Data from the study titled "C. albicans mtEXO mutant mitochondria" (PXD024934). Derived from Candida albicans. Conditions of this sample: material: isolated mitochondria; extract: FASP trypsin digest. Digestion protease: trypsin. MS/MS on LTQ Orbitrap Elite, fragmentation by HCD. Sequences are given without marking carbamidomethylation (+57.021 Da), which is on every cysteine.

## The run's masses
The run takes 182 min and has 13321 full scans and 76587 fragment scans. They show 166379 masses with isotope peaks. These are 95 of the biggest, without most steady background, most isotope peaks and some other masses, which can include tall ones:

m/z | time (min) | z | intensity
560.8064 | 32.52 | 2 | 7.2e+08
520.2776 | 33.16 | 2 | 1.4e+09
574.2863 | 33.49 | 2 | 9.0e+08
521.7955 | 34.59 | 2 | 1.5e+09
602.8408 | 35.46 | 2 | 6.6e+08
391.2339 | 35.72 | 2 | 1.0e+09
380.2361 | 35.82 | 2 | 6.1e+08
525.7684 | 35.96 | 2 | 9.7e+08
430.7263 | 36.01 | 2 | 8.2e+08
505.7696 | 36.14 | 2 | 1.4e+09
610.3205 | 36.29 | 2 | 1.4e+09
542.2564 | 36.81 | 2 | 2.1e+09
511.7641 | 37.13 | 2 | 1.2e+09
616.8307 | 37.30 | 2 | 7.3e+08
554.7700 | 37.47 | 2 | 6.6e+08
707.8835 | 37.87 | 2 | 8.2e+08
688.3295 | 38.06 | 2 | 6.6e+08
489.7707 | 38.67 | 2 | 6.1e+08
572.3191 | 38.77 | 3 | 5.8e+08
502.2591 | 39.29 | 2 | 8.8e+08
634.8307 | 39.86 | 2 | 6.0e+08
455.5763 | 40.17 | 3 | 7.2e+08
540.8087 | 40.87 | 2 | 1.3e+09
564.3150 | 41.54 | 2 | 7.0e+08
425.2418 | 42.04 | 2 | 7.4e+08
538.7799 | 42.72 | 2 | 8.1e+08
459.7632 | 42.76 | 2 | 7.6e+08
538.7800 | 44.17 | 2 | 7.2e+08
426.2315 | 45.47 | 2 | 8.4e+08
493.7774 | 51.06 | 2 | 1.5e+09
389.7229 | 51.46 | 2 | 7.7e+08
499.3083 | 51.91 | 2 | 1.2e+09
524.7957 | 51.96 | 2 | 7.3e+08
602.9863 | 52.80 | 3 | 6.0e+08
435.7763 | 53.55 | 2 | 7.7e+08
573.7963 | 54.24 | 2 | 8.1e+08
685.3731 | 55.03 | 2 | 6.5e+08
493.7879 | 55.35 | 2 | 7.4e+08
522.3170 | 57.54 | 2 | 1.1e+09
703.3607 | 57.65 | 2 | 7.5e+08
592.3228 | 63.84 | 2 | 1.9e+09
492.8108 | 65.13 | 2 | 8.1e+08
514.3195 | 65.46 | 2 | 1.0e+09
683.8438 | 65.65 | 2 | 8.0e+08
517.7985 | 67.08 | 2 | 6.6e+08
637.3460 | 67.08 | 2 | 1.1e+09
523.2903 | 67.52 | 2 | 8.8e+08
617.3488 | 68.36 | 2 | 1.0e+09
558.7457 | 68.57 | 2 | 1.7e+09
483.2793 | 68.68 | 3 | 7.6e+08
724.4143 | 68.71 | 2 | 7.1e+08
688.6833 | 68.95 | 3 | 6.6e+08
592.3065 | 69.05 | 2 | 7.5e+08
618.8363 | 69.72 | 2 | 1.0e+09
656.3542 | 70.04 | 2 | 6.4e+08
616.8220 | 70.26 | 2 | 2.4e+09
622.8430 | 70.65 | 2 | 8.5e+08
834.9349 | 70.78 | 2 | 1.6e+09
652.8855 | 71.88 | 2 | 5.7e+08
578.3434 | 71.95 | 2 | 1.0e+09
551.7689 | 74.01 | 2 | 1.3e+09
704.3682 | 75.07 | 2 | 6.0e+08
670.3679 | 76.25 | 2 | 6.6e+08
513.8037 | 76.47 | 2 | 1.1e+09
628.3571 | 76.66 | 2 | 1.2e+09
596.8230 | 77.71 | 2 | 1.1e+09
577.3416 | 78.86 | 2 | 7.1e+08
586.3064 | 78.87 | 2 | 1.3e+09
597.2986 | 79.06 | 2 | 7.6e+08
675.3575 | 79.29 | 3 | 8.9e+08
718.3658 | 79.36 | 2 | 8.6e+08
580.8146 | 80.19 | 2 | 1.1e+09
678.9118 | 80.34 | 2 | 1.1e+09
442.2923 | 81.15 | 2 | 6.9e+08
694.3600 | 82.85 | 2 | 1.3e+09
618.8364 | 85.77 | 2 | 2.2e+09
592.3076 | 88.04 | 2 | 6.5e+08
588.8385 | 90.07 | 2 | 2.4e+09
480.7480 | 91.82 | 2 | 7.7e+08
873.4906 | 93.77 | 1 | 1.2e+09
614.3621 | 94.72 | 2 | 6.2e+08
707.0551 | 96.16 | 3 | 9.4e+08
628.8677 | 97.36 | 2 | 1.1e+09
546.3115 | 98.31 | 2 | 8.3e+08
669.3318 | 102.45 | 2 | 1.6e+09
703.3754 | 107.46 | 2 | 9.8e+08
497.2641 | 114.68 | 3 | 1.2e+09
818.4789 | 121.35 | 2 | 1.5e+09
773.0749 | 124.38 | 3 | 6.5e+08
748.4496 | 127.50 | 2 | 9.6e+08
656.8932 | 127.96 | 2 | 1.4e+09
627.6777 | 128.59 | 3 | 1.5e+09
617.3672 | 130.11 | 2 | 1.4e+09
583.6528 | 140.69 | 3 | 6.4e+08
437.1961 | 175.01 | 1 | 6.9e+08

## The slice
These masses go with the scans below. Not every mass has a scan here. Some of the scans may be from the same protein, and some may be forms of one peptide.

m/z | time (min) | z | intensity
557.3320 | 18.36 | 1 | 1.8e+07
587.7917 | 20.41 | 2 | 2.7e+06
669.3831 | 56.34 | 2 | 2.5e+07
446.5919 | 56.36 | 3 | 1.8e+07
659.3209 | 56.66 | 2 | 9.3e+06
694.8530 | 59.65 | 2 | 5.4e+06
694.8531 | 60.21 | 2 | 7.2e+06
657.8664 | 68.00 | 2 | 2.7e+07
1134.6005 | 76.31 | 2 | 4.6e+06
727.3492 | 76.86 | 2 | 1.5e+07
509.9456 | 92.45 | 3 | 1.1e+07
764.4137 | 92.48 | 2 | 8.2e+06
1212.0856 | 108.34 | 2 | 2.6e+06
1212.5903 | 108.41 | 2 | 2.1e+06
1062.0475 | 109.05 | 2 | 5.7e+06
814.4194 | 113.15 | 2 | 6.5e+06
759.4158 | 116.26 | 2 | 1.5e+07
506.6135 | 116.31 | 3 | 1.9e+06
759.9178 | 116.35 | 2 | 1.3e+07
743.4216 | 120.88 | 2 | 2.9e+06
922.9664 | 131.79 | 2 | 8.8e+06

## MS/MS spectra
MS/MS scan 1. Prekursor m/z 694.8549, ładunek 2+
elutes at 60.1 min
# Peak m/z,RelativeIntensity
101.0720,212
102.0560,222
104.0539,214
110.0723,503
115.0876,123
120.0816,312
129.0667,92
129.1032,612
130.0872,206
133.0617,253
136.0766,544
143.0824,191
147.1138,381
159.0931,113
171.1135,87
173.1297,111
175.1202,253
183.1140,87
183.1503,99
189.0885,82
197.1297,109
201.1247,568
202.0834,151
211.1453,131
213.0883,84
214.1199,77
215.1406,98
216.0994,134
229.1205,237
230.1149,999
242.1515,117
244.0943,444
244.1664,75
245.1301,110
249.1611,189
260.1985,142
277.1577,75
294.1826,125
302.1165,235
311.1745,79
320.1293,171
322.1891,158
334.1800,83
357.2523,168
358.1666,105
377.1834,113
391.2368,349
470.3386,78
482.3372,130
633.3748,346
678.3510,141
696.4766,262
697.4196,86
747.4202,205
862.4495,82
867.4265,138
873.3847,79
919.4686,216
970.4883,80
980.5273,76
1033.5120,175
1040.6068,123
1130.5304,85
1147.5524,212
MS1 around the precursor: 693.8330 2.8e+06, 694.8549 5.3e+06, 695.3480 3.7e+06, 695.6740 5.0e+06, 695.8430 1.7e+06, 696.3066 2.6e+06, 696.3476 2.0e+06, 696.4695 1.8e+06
Possible identities:
1) AAVNNGDNPTLFR, 99%
Source protein: CCT-beta (CCT2, Q59YC4)
Assignments: 175.1202 (y1 +R) | 322.1891 (y2 +F) | 633.3748 (y5 +PTL) | 747.4202 (y6 +N) | 862.4495 (y7 +D) | 919.4686 (y8 +G) | 1033.5120 (y9 +N) | 1147.5524 (y10 +N) | 143.0824 (b2 +AA) | 242.1515 (b3 +V) | 1130.5304 (y10-NH3) | 115.0876 (a2) | 120.0816 (imm. F)

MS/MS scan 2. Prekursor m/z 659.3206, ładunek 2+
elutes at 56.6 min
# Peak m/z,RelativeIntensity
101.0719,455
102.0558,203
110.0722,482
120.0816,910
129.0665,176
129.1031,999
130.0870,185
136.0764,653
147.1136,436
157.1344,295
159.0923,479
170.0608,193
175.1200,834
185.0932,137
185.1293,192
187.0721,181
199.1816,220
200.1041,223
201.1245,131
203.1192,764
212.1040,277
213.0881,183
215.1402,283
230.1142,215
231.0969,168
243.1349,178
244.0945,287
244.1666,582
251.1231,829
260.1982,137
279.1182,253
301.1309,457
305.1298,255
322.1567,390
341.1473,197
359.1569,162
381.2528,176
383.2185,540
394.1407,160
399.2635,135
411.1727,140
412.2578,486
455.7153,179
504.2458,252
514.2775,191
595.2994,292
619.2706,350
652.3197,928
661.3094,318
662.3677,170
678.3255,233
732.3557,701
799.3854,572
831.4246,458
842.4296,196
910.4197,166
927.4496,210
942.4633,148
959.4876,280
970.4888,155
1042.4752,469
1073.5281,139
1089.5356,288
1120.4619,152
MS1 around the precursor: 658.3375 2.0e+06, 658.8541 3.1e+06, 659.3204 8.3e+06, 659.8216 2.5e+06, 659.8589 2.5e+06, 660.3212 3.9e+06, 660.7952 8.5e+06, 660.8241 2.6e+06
Possible identities:
1) GATEQVLDEAER, 99%
Source protein: CCT-beta (CCT2, Q59YC4)
Assignments: 175.1200 (y1 +R) | 504.2458 (y4 +EAE) | 619.2706 (y5 +D) | 732.3557 (y6 +L) | 831.4246 (y7 +V) | 959.4876 (y8 +Q) | 129.0665 (b2 +GA) | 230.1142 (b3 +T) | 359.1569 (b4 +E) | 942.4633 (y8-NH3) | 212.1040 (b3-H2O) | 341.1473 (b4-H2O) | 101.0719 (a2) | 102.0558 (imm. E)

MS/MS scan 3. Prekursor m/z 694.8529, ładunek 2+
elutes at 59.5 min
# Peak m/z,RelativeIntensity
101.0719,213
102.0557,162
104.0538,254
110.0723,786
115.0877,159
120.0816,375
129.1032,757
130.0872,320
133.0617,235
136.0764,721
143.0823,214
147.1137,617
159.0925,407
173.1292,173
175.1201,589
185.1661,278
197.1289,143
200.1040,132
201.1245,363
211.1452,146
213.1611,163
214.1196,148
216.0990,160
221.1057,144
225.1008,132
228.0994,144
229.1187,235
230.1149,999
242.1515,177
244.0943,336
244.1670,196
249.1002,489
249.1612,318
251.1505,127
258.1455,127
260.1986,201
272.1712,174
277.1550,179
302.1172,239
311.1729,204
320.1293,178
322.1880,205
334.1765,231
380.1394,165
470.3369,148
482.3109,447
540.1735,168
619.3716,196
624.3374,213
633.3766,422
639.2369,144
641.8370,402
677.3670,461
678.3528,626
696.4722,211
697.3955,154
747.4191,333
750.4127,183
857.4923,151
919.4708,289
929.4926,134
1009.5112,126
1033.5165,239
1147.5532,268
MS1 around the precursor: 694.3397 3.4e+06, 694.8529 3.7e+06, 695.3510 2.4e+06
Same precursor as scan 1. Recurring here: that scan's b3, y1, y2, y5, y6, y8, y9 and y10.
Possible identities:
1) AAVNNGDNPTLFR, 99%
Source protein: CCT-beta (CCT2, Q59YC4)
Assignments: 175.1201 (y1 +R) | 322.1880 (y2 +F) | 633.3766 (y5 +PTL) | 747.4191 (y6 +N) | 919.4708 (y8 +GD) | 1033.5165 (y9 +N) | 1147.5532 (y10 +N) | 143.0823 (b2 +AA) | 242.1515 (b3 +V) | 115.0877 (a2) | 120.0816 (imm. F)

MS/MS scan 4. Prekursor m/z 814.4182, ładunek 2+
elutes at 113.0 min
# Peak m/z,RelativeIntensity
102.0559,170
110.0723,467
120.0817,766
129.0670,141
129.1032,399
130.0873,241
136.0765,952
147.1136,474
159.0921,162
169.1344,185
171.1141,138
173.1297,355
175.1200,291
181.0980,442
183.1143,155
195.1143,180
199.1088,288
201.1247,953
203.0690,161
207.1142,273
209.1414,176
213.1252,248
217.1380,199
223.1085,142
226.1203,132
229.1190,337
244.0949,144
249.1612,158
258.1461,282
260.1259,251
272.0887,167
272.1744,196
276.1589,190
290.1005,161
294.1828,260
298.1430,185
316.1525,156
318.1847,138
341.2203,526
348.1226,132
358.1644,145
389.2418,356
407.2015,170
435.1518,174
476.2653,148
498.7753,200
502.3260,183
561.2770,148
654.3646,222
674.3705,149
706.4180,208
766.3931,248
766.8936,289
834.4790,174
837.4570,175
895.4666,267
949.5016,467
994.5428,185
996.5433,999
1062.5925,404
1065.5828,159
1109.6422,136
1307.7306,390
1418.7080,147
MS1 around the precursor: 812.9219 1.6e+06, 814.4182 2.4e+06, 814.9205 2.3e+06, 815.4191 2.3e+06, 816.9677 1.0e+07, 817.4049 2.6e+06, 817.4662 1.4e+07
Possible identities:
1) LSDSYLDQGFILEK, 99%
Source protein: CCT-beta (CCT2, Q59YC4)
Assignments: 147.1136 (y1 +K) | 276.1589 (y2 +E) | 389.2418 (y3 +L) | 502.3260 (y4 +I) | 706.4180 (y6 +GF) | 834.4790 (y7 +Q) | 949.5016 (y8 +D) | 1062.5925 (y9 +L) | 201.1247 (b2 +LS) | 316.1525 (b3 +D) | 129.1032 (y1-H2O) | 130.0873 (y1-NH3) | 258.1461 (y2-H2O) | 183.1143 (b2-H2O) | 298.1430 (b3-H2O) | 173.1297 (a2) | 272.0887 (internal SDS-H2O) | 290.1005 (internal SDS) | 318.1847 (internal GFI) | 102.0559 (imm. E) | 120.0817 (imm. F) | 136.0765 (imm. Y)

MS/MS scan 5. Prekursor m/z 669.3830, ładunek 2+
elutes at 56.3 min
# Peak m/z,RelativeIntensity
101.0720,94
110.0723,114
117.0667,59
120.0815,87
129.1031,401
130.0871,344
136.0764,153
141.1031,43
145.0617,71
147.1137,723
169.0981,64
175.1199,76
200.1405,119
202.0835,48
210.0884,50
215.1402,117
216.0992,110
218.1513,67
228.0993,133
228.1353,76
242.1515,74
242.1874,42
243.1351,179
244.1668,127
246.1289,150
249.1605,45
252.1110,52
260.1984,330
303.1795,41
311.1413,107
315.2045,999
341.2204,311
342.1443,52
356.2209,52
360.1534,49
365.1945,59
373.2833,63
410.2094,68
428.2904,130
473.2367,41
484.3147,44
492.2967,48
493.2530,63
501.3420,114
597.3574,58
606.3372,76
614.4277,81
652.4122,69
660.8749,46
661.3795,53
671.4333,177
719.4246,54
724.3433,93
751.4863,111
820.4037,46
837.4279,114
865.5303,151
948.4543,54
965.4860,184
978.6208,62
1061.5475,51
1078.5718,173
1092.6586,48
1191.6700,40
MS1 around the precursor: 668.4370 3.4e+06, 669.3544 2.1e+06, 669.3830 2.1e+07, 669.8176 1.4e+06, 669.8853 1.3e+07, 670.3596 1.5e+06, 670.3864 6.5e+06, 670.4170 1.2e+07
Possible identities:
1) GSTNLNHIQIIK, 99%
Source protein: CCT-beta (CCT2, Q59YC4)
Assignments: 147.1137 (y1 +K) | 260.1984 (y2 +I) | 373.2833 (y3 +I) | 501.3420 (y4 +Q) | 614.4277 (y5 +I) | 751.4863 (y6 +H) | 865.5303 (y7 +N) | 978.6208 (y8 +L) | 1092.6586 (y9 +N) | 597.3574 (y10²⁺ +T) | 145.0617 (b2 +GS) | 360.1534 (b4 +TN) | 473.2367 (b5 +L) | 724.3433 (b7 +NH) | 837.4279 (b8 +I) | 965.4860 (b9 +Q) | 1078.5718 (b10 +I) | 129.1031 (y1-H2O) | 130.0871 (y1-NH3) | 242.1874 (y2-H2O) | 484.3147 (y4-NH3) | 228.0993 (b3-H2O) | 342.1443 (b4-H2O) | 820.4037 (b8-NH3) | 410.2094 (b8-H2O²⁺) | 948.4543 (b9-NH3) | 1061.5475 (b10-NH3) | 117.0667 (a2) | 660.8749 (prec-NH3²⁺) | 200.1405 (internal NL-CO) | 216.0992 (internal TN) | 228.1353 (internal NL) | 242.1515 (internal IQ) | 252.1110 (internal NH) | 365.1945 (internal LNH) | 492.2967 (internal HIQI) | 493.2530 (internal NHIQ) | 101.0720 (imm. Q) | 110.0723 (imm. H) | 661.3795 (prec-NH3²⁺ 13C)

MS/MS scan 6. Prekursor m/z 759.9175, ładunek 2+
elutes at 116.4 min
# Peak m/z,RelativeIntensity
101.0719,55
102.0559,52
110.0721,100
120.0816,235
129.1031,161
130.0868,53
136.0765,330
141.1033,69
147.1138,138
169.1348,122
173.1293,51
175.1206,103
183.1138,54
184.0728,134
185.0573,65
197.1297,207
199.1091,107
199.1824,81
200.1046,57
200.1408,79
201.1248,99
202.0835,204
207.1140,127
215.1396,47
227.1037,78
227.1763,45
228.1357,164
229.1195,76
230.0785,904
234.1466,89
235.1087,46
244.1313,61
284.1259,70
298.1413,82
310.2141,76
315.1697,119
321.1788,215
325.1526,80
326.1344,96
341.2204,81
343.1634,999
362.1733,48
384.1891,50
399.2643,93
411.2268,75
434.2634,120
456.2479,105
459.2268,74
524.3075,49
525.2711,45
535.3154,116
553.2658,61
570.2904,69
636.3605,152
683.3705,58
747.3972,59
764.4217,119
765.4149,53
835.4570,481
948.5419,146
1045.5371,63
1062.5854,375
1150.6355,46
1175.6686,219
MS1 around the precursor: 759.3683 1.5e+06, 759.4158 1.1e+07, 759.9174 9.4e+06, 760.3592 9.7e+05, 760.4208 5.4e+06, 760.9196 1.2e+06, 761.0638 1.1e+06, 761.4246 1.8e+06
Possible identities:
1) NDLLNIAQTTLSSK isolated at M+1, 99%
Source protein: CCT-beta (CCT2, Q59YC4)
Assignments: 147.1138 (y1 +K) | 234.1466 (y2 +S) | 321.1788 (y3 +S) | 434.2634 (y4 +L) | 535.3154 (y5 +T) | 636.3605 (y6 +T) | 764.4217 (y7 +Q) | 835.4570 (y8 +A) | 948.5419 (y9 +I) | 1062.5854 (y10 +N) | 1175.6686 (y11 +L) | 230.0785 (b2 +ND) | 343.1634 (b3 +L) | 456.2479 (b4 +L) | 570.2904 (b5 +N) | 683.3705 (b6 +I) | 129.1031 (y1-H2O) | 130.0868 (y1-NH3) | 747.3972 (y7-NH3) | 325.1526 (b3-H2O) | 326.1344 (b3-NH3) | 553.2658 (b5-NH3) | 202.0835 (a2) | 315.1697 (a3) | 173.1293 (internal LS-CO) | 183.1138 (internal LS-H2O) | 197.1297 (internal TL-H2O) | 199.1824 (internal LL-CO) | 200.1046 (internal AQ) | 200.1408 (internal LN-CO) | 201.1248 (internal LS) | 215.1396 (internal TL) | 227.1763 (internal LL) | 228.1357 (internal LN) | 229.1195 (internal DL) | 341.2204 (internal LLN) | 101.0719 (imm. Q)

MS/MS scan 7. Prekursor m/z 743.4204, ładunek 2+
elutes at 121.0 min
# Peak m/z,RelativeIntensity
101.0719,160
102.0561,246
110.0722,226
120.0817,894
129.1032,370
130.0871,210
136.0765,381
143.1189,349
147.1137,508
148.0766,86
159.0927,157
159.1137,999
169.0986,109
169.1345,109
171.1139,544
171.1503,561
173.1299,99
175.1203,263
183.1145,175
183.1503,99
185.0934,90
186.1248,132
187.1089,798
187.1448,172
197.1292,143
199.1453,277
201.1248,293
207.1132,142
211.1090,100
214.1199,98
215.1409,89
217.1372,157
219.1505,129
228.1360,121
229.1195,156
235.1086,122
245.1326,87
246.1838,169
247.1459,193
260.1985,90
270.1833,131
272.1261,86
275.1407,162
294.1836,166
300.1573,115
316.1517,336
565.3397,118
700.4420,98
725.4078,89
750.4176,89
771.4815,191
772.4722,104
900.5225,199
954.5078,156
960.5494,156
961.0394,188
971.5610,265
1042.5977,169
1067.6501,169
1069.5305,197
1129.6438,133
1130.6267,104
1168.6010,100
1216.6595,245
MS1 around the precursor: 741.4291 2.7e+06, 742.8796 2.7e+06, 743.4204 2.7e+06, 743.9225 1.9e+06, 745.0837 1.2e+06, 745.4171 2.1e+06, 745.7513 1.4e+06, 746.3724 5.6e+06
Possible identities:
1) AVVSSAAEAAEVLLR, 99%
Source protein: CCT-beta (CCT2, Q59YC4)
Assignments: 175.1203 (y1 +R) | 700.4420 (y6) | 771.4815 (y7 +A) | 900.5225 (y8 +E) | 971.5610 (y9 +A) | 1042.5977 (y10 +A) | 1216.6595 (y12 +SS) | 171.1139 (b2 +AV) | 270.1833 (b3 +V) | 143.1189 (a2) | 102.0561 (imm. E)
Probably mixed in: SVEVDGFNASALFK [z=2] - 147.1137 (y1) | 187.1089 (b2) | 294.1836 (y2) | 316.1517 (b3) | 565.3397 (y5) | 750.4176 (y7) | 954.5078 (y9)

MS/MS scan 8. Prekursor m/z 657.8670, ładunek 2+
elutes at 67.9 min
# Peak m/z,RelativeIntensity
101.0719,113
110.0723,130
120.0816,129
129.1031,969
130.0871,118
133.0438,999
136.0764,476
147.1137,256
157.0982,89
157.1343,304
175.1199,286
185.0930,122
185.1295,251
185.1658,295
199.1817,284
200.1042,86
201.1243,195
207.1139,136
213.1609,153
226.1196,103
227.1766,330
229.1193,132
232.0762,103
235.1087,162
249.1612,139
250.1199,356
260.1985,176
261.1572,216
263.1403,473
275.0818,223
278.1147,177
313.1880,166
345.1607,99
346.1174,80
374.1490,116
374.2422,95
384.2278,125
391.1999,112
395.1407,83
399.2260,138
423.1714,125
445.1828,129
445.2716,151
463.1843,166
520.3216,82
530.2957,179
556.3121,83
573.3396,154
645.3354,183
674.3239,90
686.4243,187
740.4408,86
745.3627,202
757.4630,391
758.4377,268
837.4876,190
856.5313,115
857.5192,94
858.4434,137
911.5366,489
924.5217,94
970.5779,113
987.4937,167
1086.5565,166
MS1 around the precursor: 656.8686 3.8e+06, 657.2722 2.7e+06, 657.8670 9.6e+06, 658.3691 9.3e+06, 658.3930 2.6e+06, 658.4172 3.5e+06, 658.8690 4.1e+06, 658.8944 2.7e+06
Possible identities:
1) IACNVAIQALNK, 99%
Source protein: CCT-beta (CCT2, Q59YC4)
Assignments: 147.1137 (y1 +K) | 261.1572 (y2 +N) | 374.2422 (y3 +L) | 573.3396 (y5 +QA) | 686.4243 (y6 +I) | 757.4630 (y7 +A) | 856.5313 (y8 +V) | 970.5779 (y9 +N) | 185.1295 (b2 +IA) | 345.1607 (b3 +C) | 129.1031 (y1-H2O) | 130.0871 (y1-NH3) | 556.3121 (y5-NH3) | 740.4408 (y7-NH3) | 157.1343 (a2) | 313.1880 (internal AIQ) | 346.1174 (internal ACN) | 374.1490 (internal CNV) | 384.2278 (internal AIQA) | 101.0719 (imm. Q) | 133.0438 (imm. C(cam))

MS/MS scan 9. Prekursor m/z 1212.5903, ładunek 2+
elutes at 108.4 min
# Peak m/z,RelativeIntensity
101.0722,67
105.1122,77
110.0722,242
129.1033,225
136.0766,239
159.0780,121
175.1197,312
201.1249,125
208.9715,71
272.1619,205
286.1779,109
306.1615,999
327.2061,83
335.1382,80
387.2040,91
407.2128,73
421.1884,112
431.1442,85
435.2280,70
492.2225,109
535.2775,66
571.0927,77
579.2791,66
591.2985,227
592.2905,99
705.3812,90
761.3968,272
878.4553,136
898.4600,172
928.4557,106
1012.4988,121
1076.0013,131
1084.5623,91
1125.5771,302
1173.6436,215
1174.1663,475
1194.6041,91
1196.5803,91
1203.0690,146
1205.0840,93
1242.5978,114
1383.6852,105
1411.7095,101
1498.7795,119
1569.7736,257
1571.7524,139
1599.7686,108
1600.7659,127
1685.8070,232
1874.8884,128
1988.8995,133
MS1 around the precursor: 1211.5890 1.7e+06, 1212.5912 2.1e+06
Possible identities:
1) SAIYNGMSTSGLDLNHGIVADMR isolated at M+2, 98%
Source protein: CCT-beta (CCT2, Q59YC4)
Assignments: 175.1197 (y1 +R) | 306.1615 (y2 +M) | 421.1884 (y3 +D) | 492.2225 (y4 +A) | 591.2985 (y5 +V) | 761.3968 (y7 +GI) | 898.4600 (y8 +H) | 1012.4988 (y9 +N) | 1125.5771 (y10 +L) | 1685.8070 (y16) | 1076.0013 (y20²⁺) | 159.0780 (b2 +SA) | 272.1619 (b3 +I) | 435.2280 (b4 +Y) | 928.4557 (y18-H2O²⁺) | 1203.0690 (prec-NH3²⁺) | 335.1382 (internal YNG) | 110.0722 (imm. H) | 136.0766 (imm. Y)

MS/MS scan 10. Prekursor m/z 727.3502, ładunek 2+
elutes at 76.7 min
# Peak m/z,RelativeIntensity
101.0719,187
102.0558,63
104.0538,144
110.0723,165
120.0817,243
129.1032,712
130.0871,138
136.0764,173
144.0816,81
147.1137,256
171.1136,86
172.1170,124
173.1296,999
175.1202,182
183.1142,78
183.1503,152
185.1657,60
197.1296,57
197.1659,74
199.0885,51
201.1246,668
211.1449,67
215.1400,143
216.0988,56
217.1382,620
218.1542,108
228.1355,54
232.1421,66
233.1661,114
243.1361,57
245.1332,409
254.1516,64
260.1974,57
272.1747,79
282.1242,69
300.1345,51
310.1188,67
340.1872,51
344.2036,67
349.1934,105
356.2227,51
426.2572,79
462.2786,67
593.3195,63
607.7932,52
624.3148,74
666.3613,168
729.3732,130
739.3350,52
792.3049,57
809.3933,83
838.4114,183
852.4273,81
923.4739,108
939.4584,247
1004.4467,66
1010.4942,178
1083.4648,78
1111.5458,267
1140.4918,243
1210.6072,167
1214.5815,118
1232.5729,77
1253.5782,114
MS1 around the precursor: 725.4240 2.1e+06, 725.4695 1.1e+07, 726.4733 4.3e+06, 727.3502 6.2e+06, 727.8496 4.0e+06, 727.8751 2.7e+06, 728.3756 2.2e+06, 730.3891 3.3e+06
Possible identities:
1) TVLGGGCSEMLMAK, 99%
Source protein: CCT-beta (CCT2, Q59YC4)
Assignments: 147.1137 (y1 +K) | 218.1542 (y2 +A) | 349.1934 (y3 +M) | 462.2786 (y4 +L) | 593.3195 (y5 +M) | 809.3933 (y7 +SE) | 1083.4648 (y10 +GGC) | 1140.4918 (y11 +G) | 1253.5782 (y12 +L) | 201.1246 (b2 +TV) | 129.1032 (y1-H2O) | 130.0871 (y1-NH3) | 183.1142 (b2-H2O) | 173.1296 (a2) | 228.1355 (internal LGG) | 102.0558 (imm. E) | 104.0538 (imm. M)

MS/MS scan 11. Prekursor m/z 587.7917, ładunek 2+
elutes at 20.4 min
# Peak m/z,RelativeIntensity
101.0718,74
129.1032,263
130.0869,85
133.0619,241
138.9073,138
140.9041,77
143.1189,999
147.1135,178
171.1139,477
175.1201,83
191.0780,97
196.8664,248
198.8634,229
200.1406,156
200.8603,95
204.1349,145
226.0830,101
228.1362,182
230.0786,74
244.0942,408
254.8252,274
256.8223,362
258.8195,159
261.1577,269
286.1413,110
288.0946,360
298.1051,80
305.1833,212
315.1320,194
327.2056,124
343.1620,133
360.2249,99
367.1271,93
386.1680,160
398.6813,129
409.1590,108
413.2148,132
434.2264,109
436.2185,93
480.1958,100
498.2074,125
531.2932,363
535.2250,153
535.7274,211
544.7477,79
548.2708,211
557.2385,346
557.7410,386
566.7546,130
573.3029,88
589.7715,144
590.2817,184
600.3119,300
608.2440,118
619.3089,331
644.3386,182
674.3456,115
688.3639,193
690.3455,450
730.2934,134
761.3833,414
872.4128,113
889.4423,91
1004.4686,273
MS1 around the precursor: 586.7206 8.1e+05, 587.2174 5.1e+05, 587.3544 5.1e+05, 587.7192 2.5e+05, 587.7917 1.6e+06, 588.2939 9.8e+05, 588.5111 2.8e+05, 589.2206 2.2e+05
Possible identities:
1) AVDQAAANETGK, 99%
Source protein: CCT-beta (CCT2, Q59YC4)
Assignments: 147.1135 (y1 +K) | 204.1349 (y2 +G) | 305.1833 (y3 +T) | 434.2264 (y4 +E) | 548.2708 (y5 +N) | 619.3089 (y6 +A) | 690.3455 (y7 +A) | 761.3833 (y8 +A) | 889.4423 (y9 +Q) | 1004.4686 (y10 +D) | 171.1139 (b2 +AV) | 286.1413 (b3 +D) | 129.1032 (y1-H2O) | 130.0869 (y1-NH3) | 872.4128 (y9-NH3) | 436.2185 (y9-H2O²⁺) | 143.1189 (a2) | 315.1320 (internal DQA) | 343.1620 (internal VDQ) | 386.1680 (internal DQAA) | 101.0718 (imm. Q)

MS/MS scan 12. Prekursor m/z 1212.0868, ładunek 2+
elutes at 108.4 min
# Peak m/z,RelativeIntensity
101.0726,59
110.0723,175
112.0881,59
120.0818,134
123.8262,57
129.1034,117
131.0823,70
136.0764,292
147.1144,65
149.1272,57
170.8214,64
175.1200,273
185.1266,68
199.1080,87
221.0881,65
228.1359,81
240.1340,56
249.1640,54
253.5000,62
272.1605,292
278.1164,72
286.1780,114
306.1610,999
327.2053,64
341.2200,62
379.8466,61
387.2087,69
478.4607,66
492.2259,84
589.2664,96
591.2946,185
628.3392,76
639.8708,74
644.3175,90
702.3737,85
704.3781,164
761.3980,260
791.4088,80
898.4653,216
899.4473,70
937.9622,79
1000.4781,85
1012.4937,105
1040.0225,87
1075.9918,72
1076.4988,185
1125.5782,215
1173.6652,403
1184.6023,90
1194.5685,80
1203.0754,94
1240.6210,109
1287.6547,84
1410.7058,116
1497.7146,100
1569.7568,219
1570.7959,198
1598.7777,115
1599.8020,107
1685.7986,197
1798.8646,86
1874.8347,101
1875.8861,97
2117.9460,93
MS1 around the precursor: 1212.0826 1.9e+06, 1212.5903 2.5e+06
Possible identities:
1) SAIYNGMSTSGLDLNHGIVADMR isolated at M+1, 90%
2) SAIYN[Deamidated]GMSTSGLDLNHGIVADMR, 5%
The extra dalton could be deamidation or an isotope peak.
Source protein: CCT-beta (CCT2, Q59YC4)
Assignments (first sequence): 175.1200 (y1 +R) | 306.1610 (y2 +M) | 492.2259 (y4 +AD) | 591.2946 (y5 +V) | 704.3781 (y6 +I) | 761.3980 (y7 +G) | 898.4653 (y8 +H) | 1012.4937 (y9 +N) | 1125.5782 (y10 +L) | 1240.6210 (y11 +D) | 1410.7058 (y13 +GL) | 1598.7777 (y15 +TS) | 1685.7986 (y16 +S) | 1075.9918 (y20²⁺) | 272.1605 (b3 +SAI) | 1798.8646 (y17-H2O) | 589.2664 (b6-NH3) | 131.0823 (a2) | 1203.0754 (prec-NH3²⁺) | 185.1266 (internal AI) | 228.1359 (internal LN) | 278.1164 (internal YN) | 341.2200 (internal GIVA) | 110.0723 (imm. H) | 112.0881 (imm. R-NH3) | 136.0764 (imm. Y) | 1076.4988 (y20²⁺ 13C)

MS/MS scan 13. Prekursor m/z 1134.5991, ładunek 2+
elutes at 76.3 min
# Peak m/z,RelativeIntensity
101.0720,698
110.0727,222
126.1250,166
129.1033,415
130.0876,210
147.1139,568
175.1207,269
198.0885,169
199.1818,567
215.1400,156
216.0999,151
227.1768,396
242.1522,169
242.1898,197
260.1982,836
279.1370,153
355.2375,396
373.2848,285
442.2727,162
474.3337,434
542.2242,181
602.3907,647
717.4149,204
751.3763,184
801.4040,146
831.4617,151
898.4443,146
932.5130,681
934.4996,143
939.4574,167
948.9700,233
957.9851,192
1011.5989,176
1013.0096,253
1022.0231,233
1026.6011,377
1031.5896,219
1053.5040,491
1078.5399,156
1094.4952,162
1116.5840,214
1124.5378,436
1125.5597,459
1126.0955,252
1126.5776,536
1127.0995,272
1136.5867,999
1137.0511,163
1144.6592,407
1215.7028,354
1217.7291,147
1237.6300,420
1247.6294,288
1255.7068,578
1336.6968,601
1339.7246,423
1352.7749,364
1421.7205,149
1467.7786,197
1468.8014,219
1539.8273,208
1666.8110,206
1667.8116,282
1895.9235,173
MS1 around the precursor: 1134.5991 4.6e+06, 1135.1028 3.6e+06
Possible identities:
1) LLQSSSNADHALVTNDGATILK, 99%
Source protein: CCT-beta (CCT2, Q59YC4)
Assignments: 147.1139 (y1 +K) | 260.1982 (y2 +L) | 373.2848 (y3 +I) | 474.3337 (y4 +T) | 602.3907 (y6 +GA) | 717.4149 (y7 +D) | 831.4617 (y8 +N) | 932.5130 (y9 +T) | 1031.5896 (y10 +V) | 1144.6592 (y11 +L) | 1215.7028 (y12 +A) | 1352.7749 (y13 +H) | 1467.7786 (y14 +D) | 227.1768 (b2 +LL) | 355.2375 (b3 +Q) | 442.2727 (b4 +S) | 801.4040 (b8) | 1053.5040 (b10 +DH) | 1124.5378 (b11 +A) | 1237.6300 (b12 +L) | 1336.6968 (b13 +V) | 1666.8110 (b16 +TND) | 1895.9235 (b19 +GAT) | 129.1033 (y1-H2O) | 130.0876 (y1-NH3) | 242.1898 (y2-H2O) | 948.9700 (y19-NH3²⁺) | 1013.0096 (y20-NH3²⁺) | 898.4443 (b9-H2O) | 939.4574 (b19-H2O²⁺) | 199.1818 (a2) | 1126.0955 (prec-NH3²⁺) | 198.0885 (internal QS-H2O) | 215.1400 (internal TI) | 216.0999 (internal QS) | 242.1522 (internal LQ) | 101.0720 (imm. Q) | 110.0727 (imm. H) | 1667.8116 (b16 13C)

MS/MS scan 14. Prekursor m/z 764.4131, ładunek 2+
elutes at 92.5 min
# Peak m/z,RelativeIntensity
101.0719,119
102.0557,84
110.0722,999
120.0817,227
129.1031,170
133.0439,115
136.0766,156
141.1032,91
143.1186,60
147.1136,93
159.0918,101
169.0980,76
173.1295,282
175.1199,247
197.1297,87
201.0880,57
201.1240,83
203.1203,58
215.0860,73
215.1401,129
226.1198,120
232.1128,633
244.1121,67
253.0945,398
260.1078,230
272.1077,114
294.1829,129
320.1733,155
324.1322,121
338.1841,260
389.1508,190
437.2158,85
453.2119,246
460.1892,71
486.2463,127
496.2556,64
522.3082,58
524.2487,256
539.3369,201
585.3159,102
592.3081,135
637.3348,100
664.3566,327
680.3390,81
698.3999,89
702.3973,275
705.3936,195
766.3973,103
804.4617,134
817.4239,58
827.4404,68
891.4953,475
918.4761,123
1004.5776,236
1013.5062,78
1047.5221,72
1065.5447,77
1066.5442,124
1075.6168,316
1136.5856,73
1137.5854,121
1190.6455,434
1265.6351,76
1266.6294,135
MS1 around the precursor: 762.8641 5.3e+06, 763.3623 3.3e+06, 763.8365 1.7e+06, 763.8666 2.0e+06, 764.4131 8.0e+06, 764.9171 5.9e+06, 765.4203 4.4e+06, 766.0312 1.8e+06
Possible identities:
1) SLHDALSVLSQTTR, 99%
Source protein: CCT-beta (CCT2, Q59YC4)
Assignments: 175.1199 (y1 +R) | 592.3081 (y5) | 705.3936 (y6 +L) | 804.4617 (y7 +V) | 891.4953 (y8 +S) | 1004.5776 (y9 +L) | 1075.6168 (y10 +A) | 1190.6455 (y11 +D) | 664.3566 (y12²⁺ +H) | 201.1240 (b2 +SL) | 338.1841 (b3 +H) | 453.2119 (b4 +D) | 524.2487 (b5 +A) | 637.3348 (b6 +L) | 320.1733 (b3-H2O) | 173.1295 (a2) | 496.2556 (a5) | 253.0945 (internal HD) | 324.1322 (internal HDA) | 437.2158 (internal LHDA) | 101.0719 (imm. Q) | 110.0722 (imm. H)

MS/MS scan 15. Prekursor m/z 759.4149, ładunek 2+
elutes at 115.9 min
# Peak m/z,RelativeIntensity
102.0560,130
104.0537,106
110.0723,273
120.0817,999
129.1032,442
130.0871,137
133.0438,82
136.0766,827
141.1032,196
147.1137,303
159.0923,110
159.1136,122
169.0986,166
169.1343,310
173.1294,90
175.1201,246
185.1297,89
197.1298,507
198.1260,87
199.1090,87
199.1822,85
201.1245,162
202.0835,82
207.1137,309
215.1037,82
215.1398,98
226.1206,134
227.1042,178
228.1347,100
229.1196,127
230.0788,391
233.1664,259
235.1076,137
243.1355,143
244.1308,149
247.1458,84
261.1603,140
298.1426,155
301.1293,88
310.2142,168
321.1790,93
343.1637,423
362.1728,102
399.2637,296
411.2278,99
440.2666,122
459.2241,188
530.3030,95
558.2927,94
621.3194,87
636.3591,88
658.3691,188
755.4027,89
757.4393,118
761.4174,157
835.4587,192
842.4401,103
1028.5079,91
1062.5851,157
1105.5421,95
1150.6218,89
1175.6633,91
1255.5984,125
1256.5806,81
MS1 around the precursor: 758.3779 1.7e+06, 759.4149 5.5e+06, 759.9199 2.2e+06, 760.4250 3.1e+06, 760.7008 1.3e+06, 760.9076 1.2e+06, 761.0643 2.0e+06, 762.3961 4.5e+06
Possible identities:
1) NDLLNIAQTTLSSK, 99%
Source protein: CCT-beta (CCT2, Q59YC4)
Assignments: 147.1137 (y1 +K) | 321.1790 (y3 +SS) | 636.3591 (y6 +TTL) | 835.4587 (y8 +AQ) | 1062.5851 (y10 +NI) | 1175.6633 (y11 +L) | 230.0788 (b2 +ND) | 343.1637 (b3 +L) | 129.1032 (y1-H2O) | 130.0871 (y1-NH3) | 202.0835 (a2)

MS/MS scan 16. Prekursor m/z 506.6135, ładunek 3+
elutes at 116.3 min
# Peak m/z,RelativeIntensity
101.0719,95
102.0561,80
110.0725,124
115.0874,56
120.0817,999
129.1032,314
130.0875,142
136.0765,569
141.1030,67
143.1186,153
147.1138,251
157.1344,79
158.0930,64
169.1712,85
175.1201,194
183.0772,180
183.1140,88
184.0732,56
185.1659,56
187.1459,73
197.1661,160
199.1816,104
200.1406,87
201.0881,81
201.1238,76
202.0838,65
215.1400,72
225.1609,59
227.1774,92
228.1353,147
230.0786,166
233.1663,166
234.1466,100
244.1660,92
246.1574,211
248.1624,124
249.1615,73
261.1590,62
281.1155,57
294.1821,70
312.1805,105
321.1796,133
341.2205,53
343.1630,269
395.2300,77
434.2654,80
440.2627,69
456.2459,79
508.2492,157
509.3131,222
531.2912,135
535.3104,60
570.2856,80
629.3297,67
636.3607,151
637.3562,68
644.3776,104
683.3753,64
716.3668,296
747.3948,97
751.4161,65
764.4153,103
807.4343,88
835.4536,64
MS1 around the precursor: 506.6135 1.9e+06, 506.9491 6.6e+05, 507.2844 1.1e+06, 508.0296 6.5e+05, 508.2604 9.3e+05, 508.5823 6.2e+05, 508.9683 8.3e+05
The same neutral mass as scan 15, in a different charge state and at about the same time. The peaks in common include that scan's b2, b3, y1, y3, y6 and y8.
Possible identities:
1) NDLLNIAQTTLSSK, 99%
Source protein: CCT-beta (CCT2, Q59YC4)
Assignments: 147.1138 (y1 +K) | 234.1466 (y2 +S) | 321.1796 (y3 +S) | 434.2654 (y4 +L) | 535.3104 (y5 +T) | 636.3607 (y6 +T) | 764.4153 (y7 +Q) | 835.4536 (y8 +A) | 230.0786 (b2 +ND) | 343.1630 (b3 +L) | 456.2459 (b4 +L) | 570.2856 (b5 +N) | 683.3753 (b6 +I) | 129.1032 (y1-H2O) | 130.0875 (y1-NH3) | 747.3948 (y7-NH3) | 202.0838 (a2) | 341.2205 (internal LLN) | 101.0719 (imm. Q)

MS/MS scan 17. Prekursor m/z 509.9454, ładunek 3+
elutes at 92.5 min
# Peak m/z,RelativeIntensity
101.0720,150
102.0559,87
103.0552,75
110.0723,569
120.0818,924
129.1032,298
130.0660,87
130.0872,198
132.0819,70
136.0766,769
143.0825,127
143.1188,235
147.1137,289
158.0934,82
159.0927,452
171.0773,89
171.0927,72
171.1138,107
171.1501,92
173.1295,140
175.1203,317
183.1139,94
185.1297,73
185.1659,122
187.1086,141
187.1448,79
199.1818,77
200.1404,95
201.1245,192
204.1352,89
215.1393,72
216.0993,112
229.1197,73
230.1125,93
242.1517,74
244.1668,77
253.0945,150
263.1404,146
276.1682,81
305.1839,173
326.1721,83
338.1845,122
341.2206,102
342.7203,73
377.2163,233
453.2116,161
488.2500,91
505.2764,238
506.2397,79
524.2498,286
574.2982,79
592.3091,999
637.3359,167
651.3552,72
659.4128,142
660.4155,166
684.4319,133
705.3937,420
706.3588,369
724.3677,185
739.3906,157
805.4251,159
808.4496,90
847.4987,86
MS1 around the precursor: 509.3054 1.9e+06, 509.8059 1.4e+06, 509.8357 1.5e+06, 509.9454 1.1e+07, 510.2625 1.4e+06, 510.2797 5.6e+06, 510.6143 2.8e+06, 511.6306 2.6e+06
Same neutral mass as scan 14, in a different charge state and at about the same time. The peaks in common include that scan's b2, b3, b4, b5, b6, y1, y5 and y6.
Possible identities:
1) SLHDALSVLSQTTR, 99%
Source protein: CCT-beta (CCT2, Q59YC4)
Assignments: 175.1203 (y1 +R) | 276.1682 (y2 +T) | 377.2163 (y3 +T) | 505.2764 (y4 +Q) | 592.3091 (y5 +S) | 705.3937 (y6 +L) | 201.1245 (b2 +SL) | 338.1845 (b3 +H) | 453.2116 (b4 +D) | 524.2498 (b5 +A) | 637.3359 (b6 +L) | 724.3677 (b7 +S) | 158.0934 (y1-NH3) | 488.2500 (y4-NH3) | 574.2982 (y5-H2O) | 183.1139 (b2-H2O) | 506.2397 (b5-H2O) | 706.3588 (b7-H2O) | 805.4251 (b8-H2O) | 173.1295 (a2) | 185.1297 (internal AL) | 187.1086 (internal SV) | 216.0993 (internal SQ) | 253.0945 (internal HD) | 101.0720 (imm. Q) | 110.0723 (imm. H)

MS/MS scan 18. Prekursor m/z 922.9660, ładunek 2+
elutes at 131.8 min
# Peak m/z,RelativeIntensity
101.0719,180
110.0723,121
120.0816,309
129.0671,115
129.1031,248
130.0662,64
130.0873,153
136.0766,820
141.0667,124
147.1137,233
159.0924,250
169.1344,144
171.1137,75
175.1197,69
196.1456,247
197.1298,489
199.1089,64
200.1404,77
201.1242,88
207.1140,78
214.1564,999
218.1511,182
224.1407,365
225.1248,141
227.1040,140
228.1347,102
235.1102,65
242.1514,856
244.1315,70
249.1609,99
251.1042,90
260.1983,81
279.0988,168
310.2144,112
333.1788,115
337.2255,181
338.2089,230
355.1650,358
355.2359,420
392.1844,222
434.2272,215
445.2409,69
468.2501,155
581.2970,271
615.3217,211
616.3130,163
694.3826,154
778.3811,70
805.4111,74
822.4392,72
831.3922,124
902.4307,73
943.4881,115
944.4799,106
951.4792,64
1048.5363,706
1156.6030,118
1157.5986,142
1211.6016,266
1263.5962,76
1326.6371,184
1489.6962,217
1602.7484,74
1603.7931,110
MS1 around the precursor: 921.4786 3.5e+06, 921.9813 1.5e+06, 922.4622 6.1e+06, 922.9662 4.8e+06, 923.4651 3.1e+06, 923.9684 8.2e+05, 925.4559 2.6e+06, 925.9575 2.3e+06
Possible identities:
1) QLIYDYPEQLFTDAK isolated at M+1, 99%
Source protein: CCT-beta (CCT2, Q59YC4)
Assignments: 147.1137 (y1 +K) | 218.1511 (y2 +A) | 333.1788 (y3 +D) | 434.2272 (y4 +T) | 581.2970 (y5 +F) | 694.3826 (y6 +L) | 822.4392 (y7 +Q) | 951.4792 (y8 +E) | 1048.5363 (y9 +P) | 1211.6016 (y10 +Y) | 1326.6371 (y11 +D) | 1489.6962 (y12 +Y) | 242.1514 (b2 +QL) | 355.2359 (b3 +I) | 129.1031 (y1-H2O) | 130.0873 (y1-NH3) | 200.1404 (y2-H2O) | 201.1242 (y2-NH3) | 805.4111 (y7-NH3) | 224.1407 (b2-H2O) | 225.1248 (b2-NH3) | 337.2255 (b3-H2O) | 338.2089 (b3-NH3) | 615.3217 (b5-H2O) | 778.3811 (b6-H2O) | 101.0719 (a1) | 214.1564 (a2) | 199.1089 (internal PE-CO) | 227.1040 (internal PE) | 251.1042 (internal YD-CO) | 279.0988 (internal YD) | 355.1650 (internal PEQ) | 392.1844 (internal IYD) | 468.2501 (internal PEQL) | 120.0816 (imm. F) | 136.0766 (imm. Y)

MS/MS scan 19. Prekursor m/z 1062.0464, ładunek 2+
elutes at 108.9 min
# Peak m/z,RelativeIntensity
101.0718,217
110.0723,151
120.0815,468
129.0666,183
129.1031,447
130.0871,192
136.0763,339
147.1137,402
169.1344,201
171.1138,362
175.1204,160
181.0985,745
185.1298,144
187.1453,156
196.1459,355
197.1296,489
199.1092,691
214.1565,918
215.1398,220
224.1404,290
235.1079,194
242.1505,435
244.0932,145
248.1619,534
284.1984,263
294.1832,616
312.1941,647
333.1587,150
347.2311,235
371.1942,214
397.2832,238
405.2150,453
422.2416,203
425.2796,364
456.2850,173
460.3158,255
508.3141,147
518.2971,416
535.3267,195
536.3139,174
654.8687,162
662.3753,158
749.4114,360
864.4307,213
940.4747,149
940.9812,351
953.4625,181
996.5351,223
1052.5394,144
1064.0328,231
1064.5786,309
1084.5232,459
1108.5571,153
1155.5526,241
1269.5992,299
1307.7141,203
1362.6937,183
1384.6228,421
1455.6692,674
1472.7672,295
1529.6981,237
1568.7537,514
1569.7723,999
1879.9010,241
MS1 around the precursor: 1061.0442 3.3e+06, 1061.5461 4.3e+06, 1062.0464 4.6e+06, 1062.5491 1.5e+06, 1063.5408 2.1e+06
Possible identities:
1) QLPTILADNAGYDSSDLVTK isolated at M+2, 99%
Source protein: CCT-beta (CCT2, Q59YC4)
Assignments: 147.1137 (y1 +K) | 248.1619 (y2 +T) | 347.2311 (y3 +V) | 460.3158 (y4 +L) | 662.3753 (y6 +SD) | 749.4114 (y7 +S) | 864.4307 (y8 +D) | 1084.5232 (y10 +GY) | 1155.5526 (y11 +A) | 1269.5992 (y12 +N) | 1384.6228 (y13 +D) | 1455.6692 (y14 +A) | 1568.7537 (y15 +L) | 940.4747 (y18²⁺ +PTI) | 242.1505 (b2 +QL) | 129.1031 (y1-H2O) | 130.0871 (y1-NH3) | 224.1404 (b2-H2O) | 422.2416 (b4-H2O) | 535.3267 (b5-H2O) | 536.3139 (b5-NH3) | 101.0718 (a1) | 214.1565 (a2) | 1052.5394 (prec-NH3²⁺) | 129.0666 (internal AG) | 171.1138 (internal PT-CO) | 181.0985 (internal PT-H2O) | 185.1298 (internal LA) | 187.1453 (internal TI-CO) | 197.1296 (internal TI-H2O) | 199.1092 (internal PT) | 215.1398 (internal TI) | 294.1832 (internal LPT-H2O) | 312.1941 (internal LPT) | 425.2796 (internal LPTI) | 136.0763 (imm. Y) | 940.9812 (y18²⁺ 13C)

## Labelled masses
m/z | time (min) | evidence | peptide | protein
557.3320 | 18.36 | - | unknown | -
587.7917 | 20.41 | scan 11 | AVDQAAANETGK | CCT2
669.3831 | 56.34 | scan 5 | GSTNLNHIQIIK | CCT2
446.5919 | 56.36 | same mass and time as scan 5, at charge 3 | GSTNLNHIQIIK | CCT2
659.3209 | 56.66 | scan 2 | GATEQVLDEAER | CCT2
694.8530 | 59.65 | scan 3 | AAVNNGDNPTLFR | CCT2
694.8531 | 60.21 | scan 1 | AAVNNGDNPTLFR | CCT2
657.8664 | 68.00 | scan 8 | IACNVAIQALNK | CCT2
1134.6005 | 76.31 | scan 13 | LLQSSSNADHALVTNDGATILK | CCT2
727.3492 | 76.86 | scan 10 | TVLGGGCSEMLMAK | CCT2
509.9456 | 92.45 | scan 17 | SLHDALSVLSQTTR | CCT2
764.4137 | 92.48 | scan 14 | SLHDALSVLSQTTR | CCT2
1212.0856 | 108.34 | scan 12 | SAIYNGMSTSGLDLNHGIVADMR isolated at M+1 | CCT2
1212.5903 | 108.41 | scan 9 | SAIYNGMSTSGLDLNHGIVADMR isolated at M+2 | CCT2
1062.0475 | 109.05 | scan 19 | QLPTILADNAGYDSSDLVTK isolated at M+2 | CCT2
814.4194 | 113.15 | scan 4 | LSDSYLDQGFILEK | CCT2
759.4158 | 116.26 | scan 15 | NDLLNIAQTTLSSK | CCT2
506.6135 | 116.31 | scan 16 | NDLLNIAQTTLSSK | CCT2
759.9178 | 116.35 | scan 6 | NDLLNIAQTTLSSK isolated at M+1 | CCT2
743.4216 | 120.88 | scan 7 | AVVSSAAEAAEVLLR | CCT2
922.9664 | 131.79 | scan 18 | QLIYDYPEQLFTDAK isolated at M+1 | CCT2

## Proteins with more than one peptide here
- Scans 1, 2, 3, 4, 5, 6, 7, 8, 9, 10, 11, 12, 13, 14, 15, 16, 17, 18 and 19: 14 peptides of CCT-beta (CCT2, Q59YC4). These scans cover residues 45-66, 126-164, 186-197, 203-216, 288-302, 371-396, 400-425, 439-458, 461-483 and 496-510 of its 526 residues.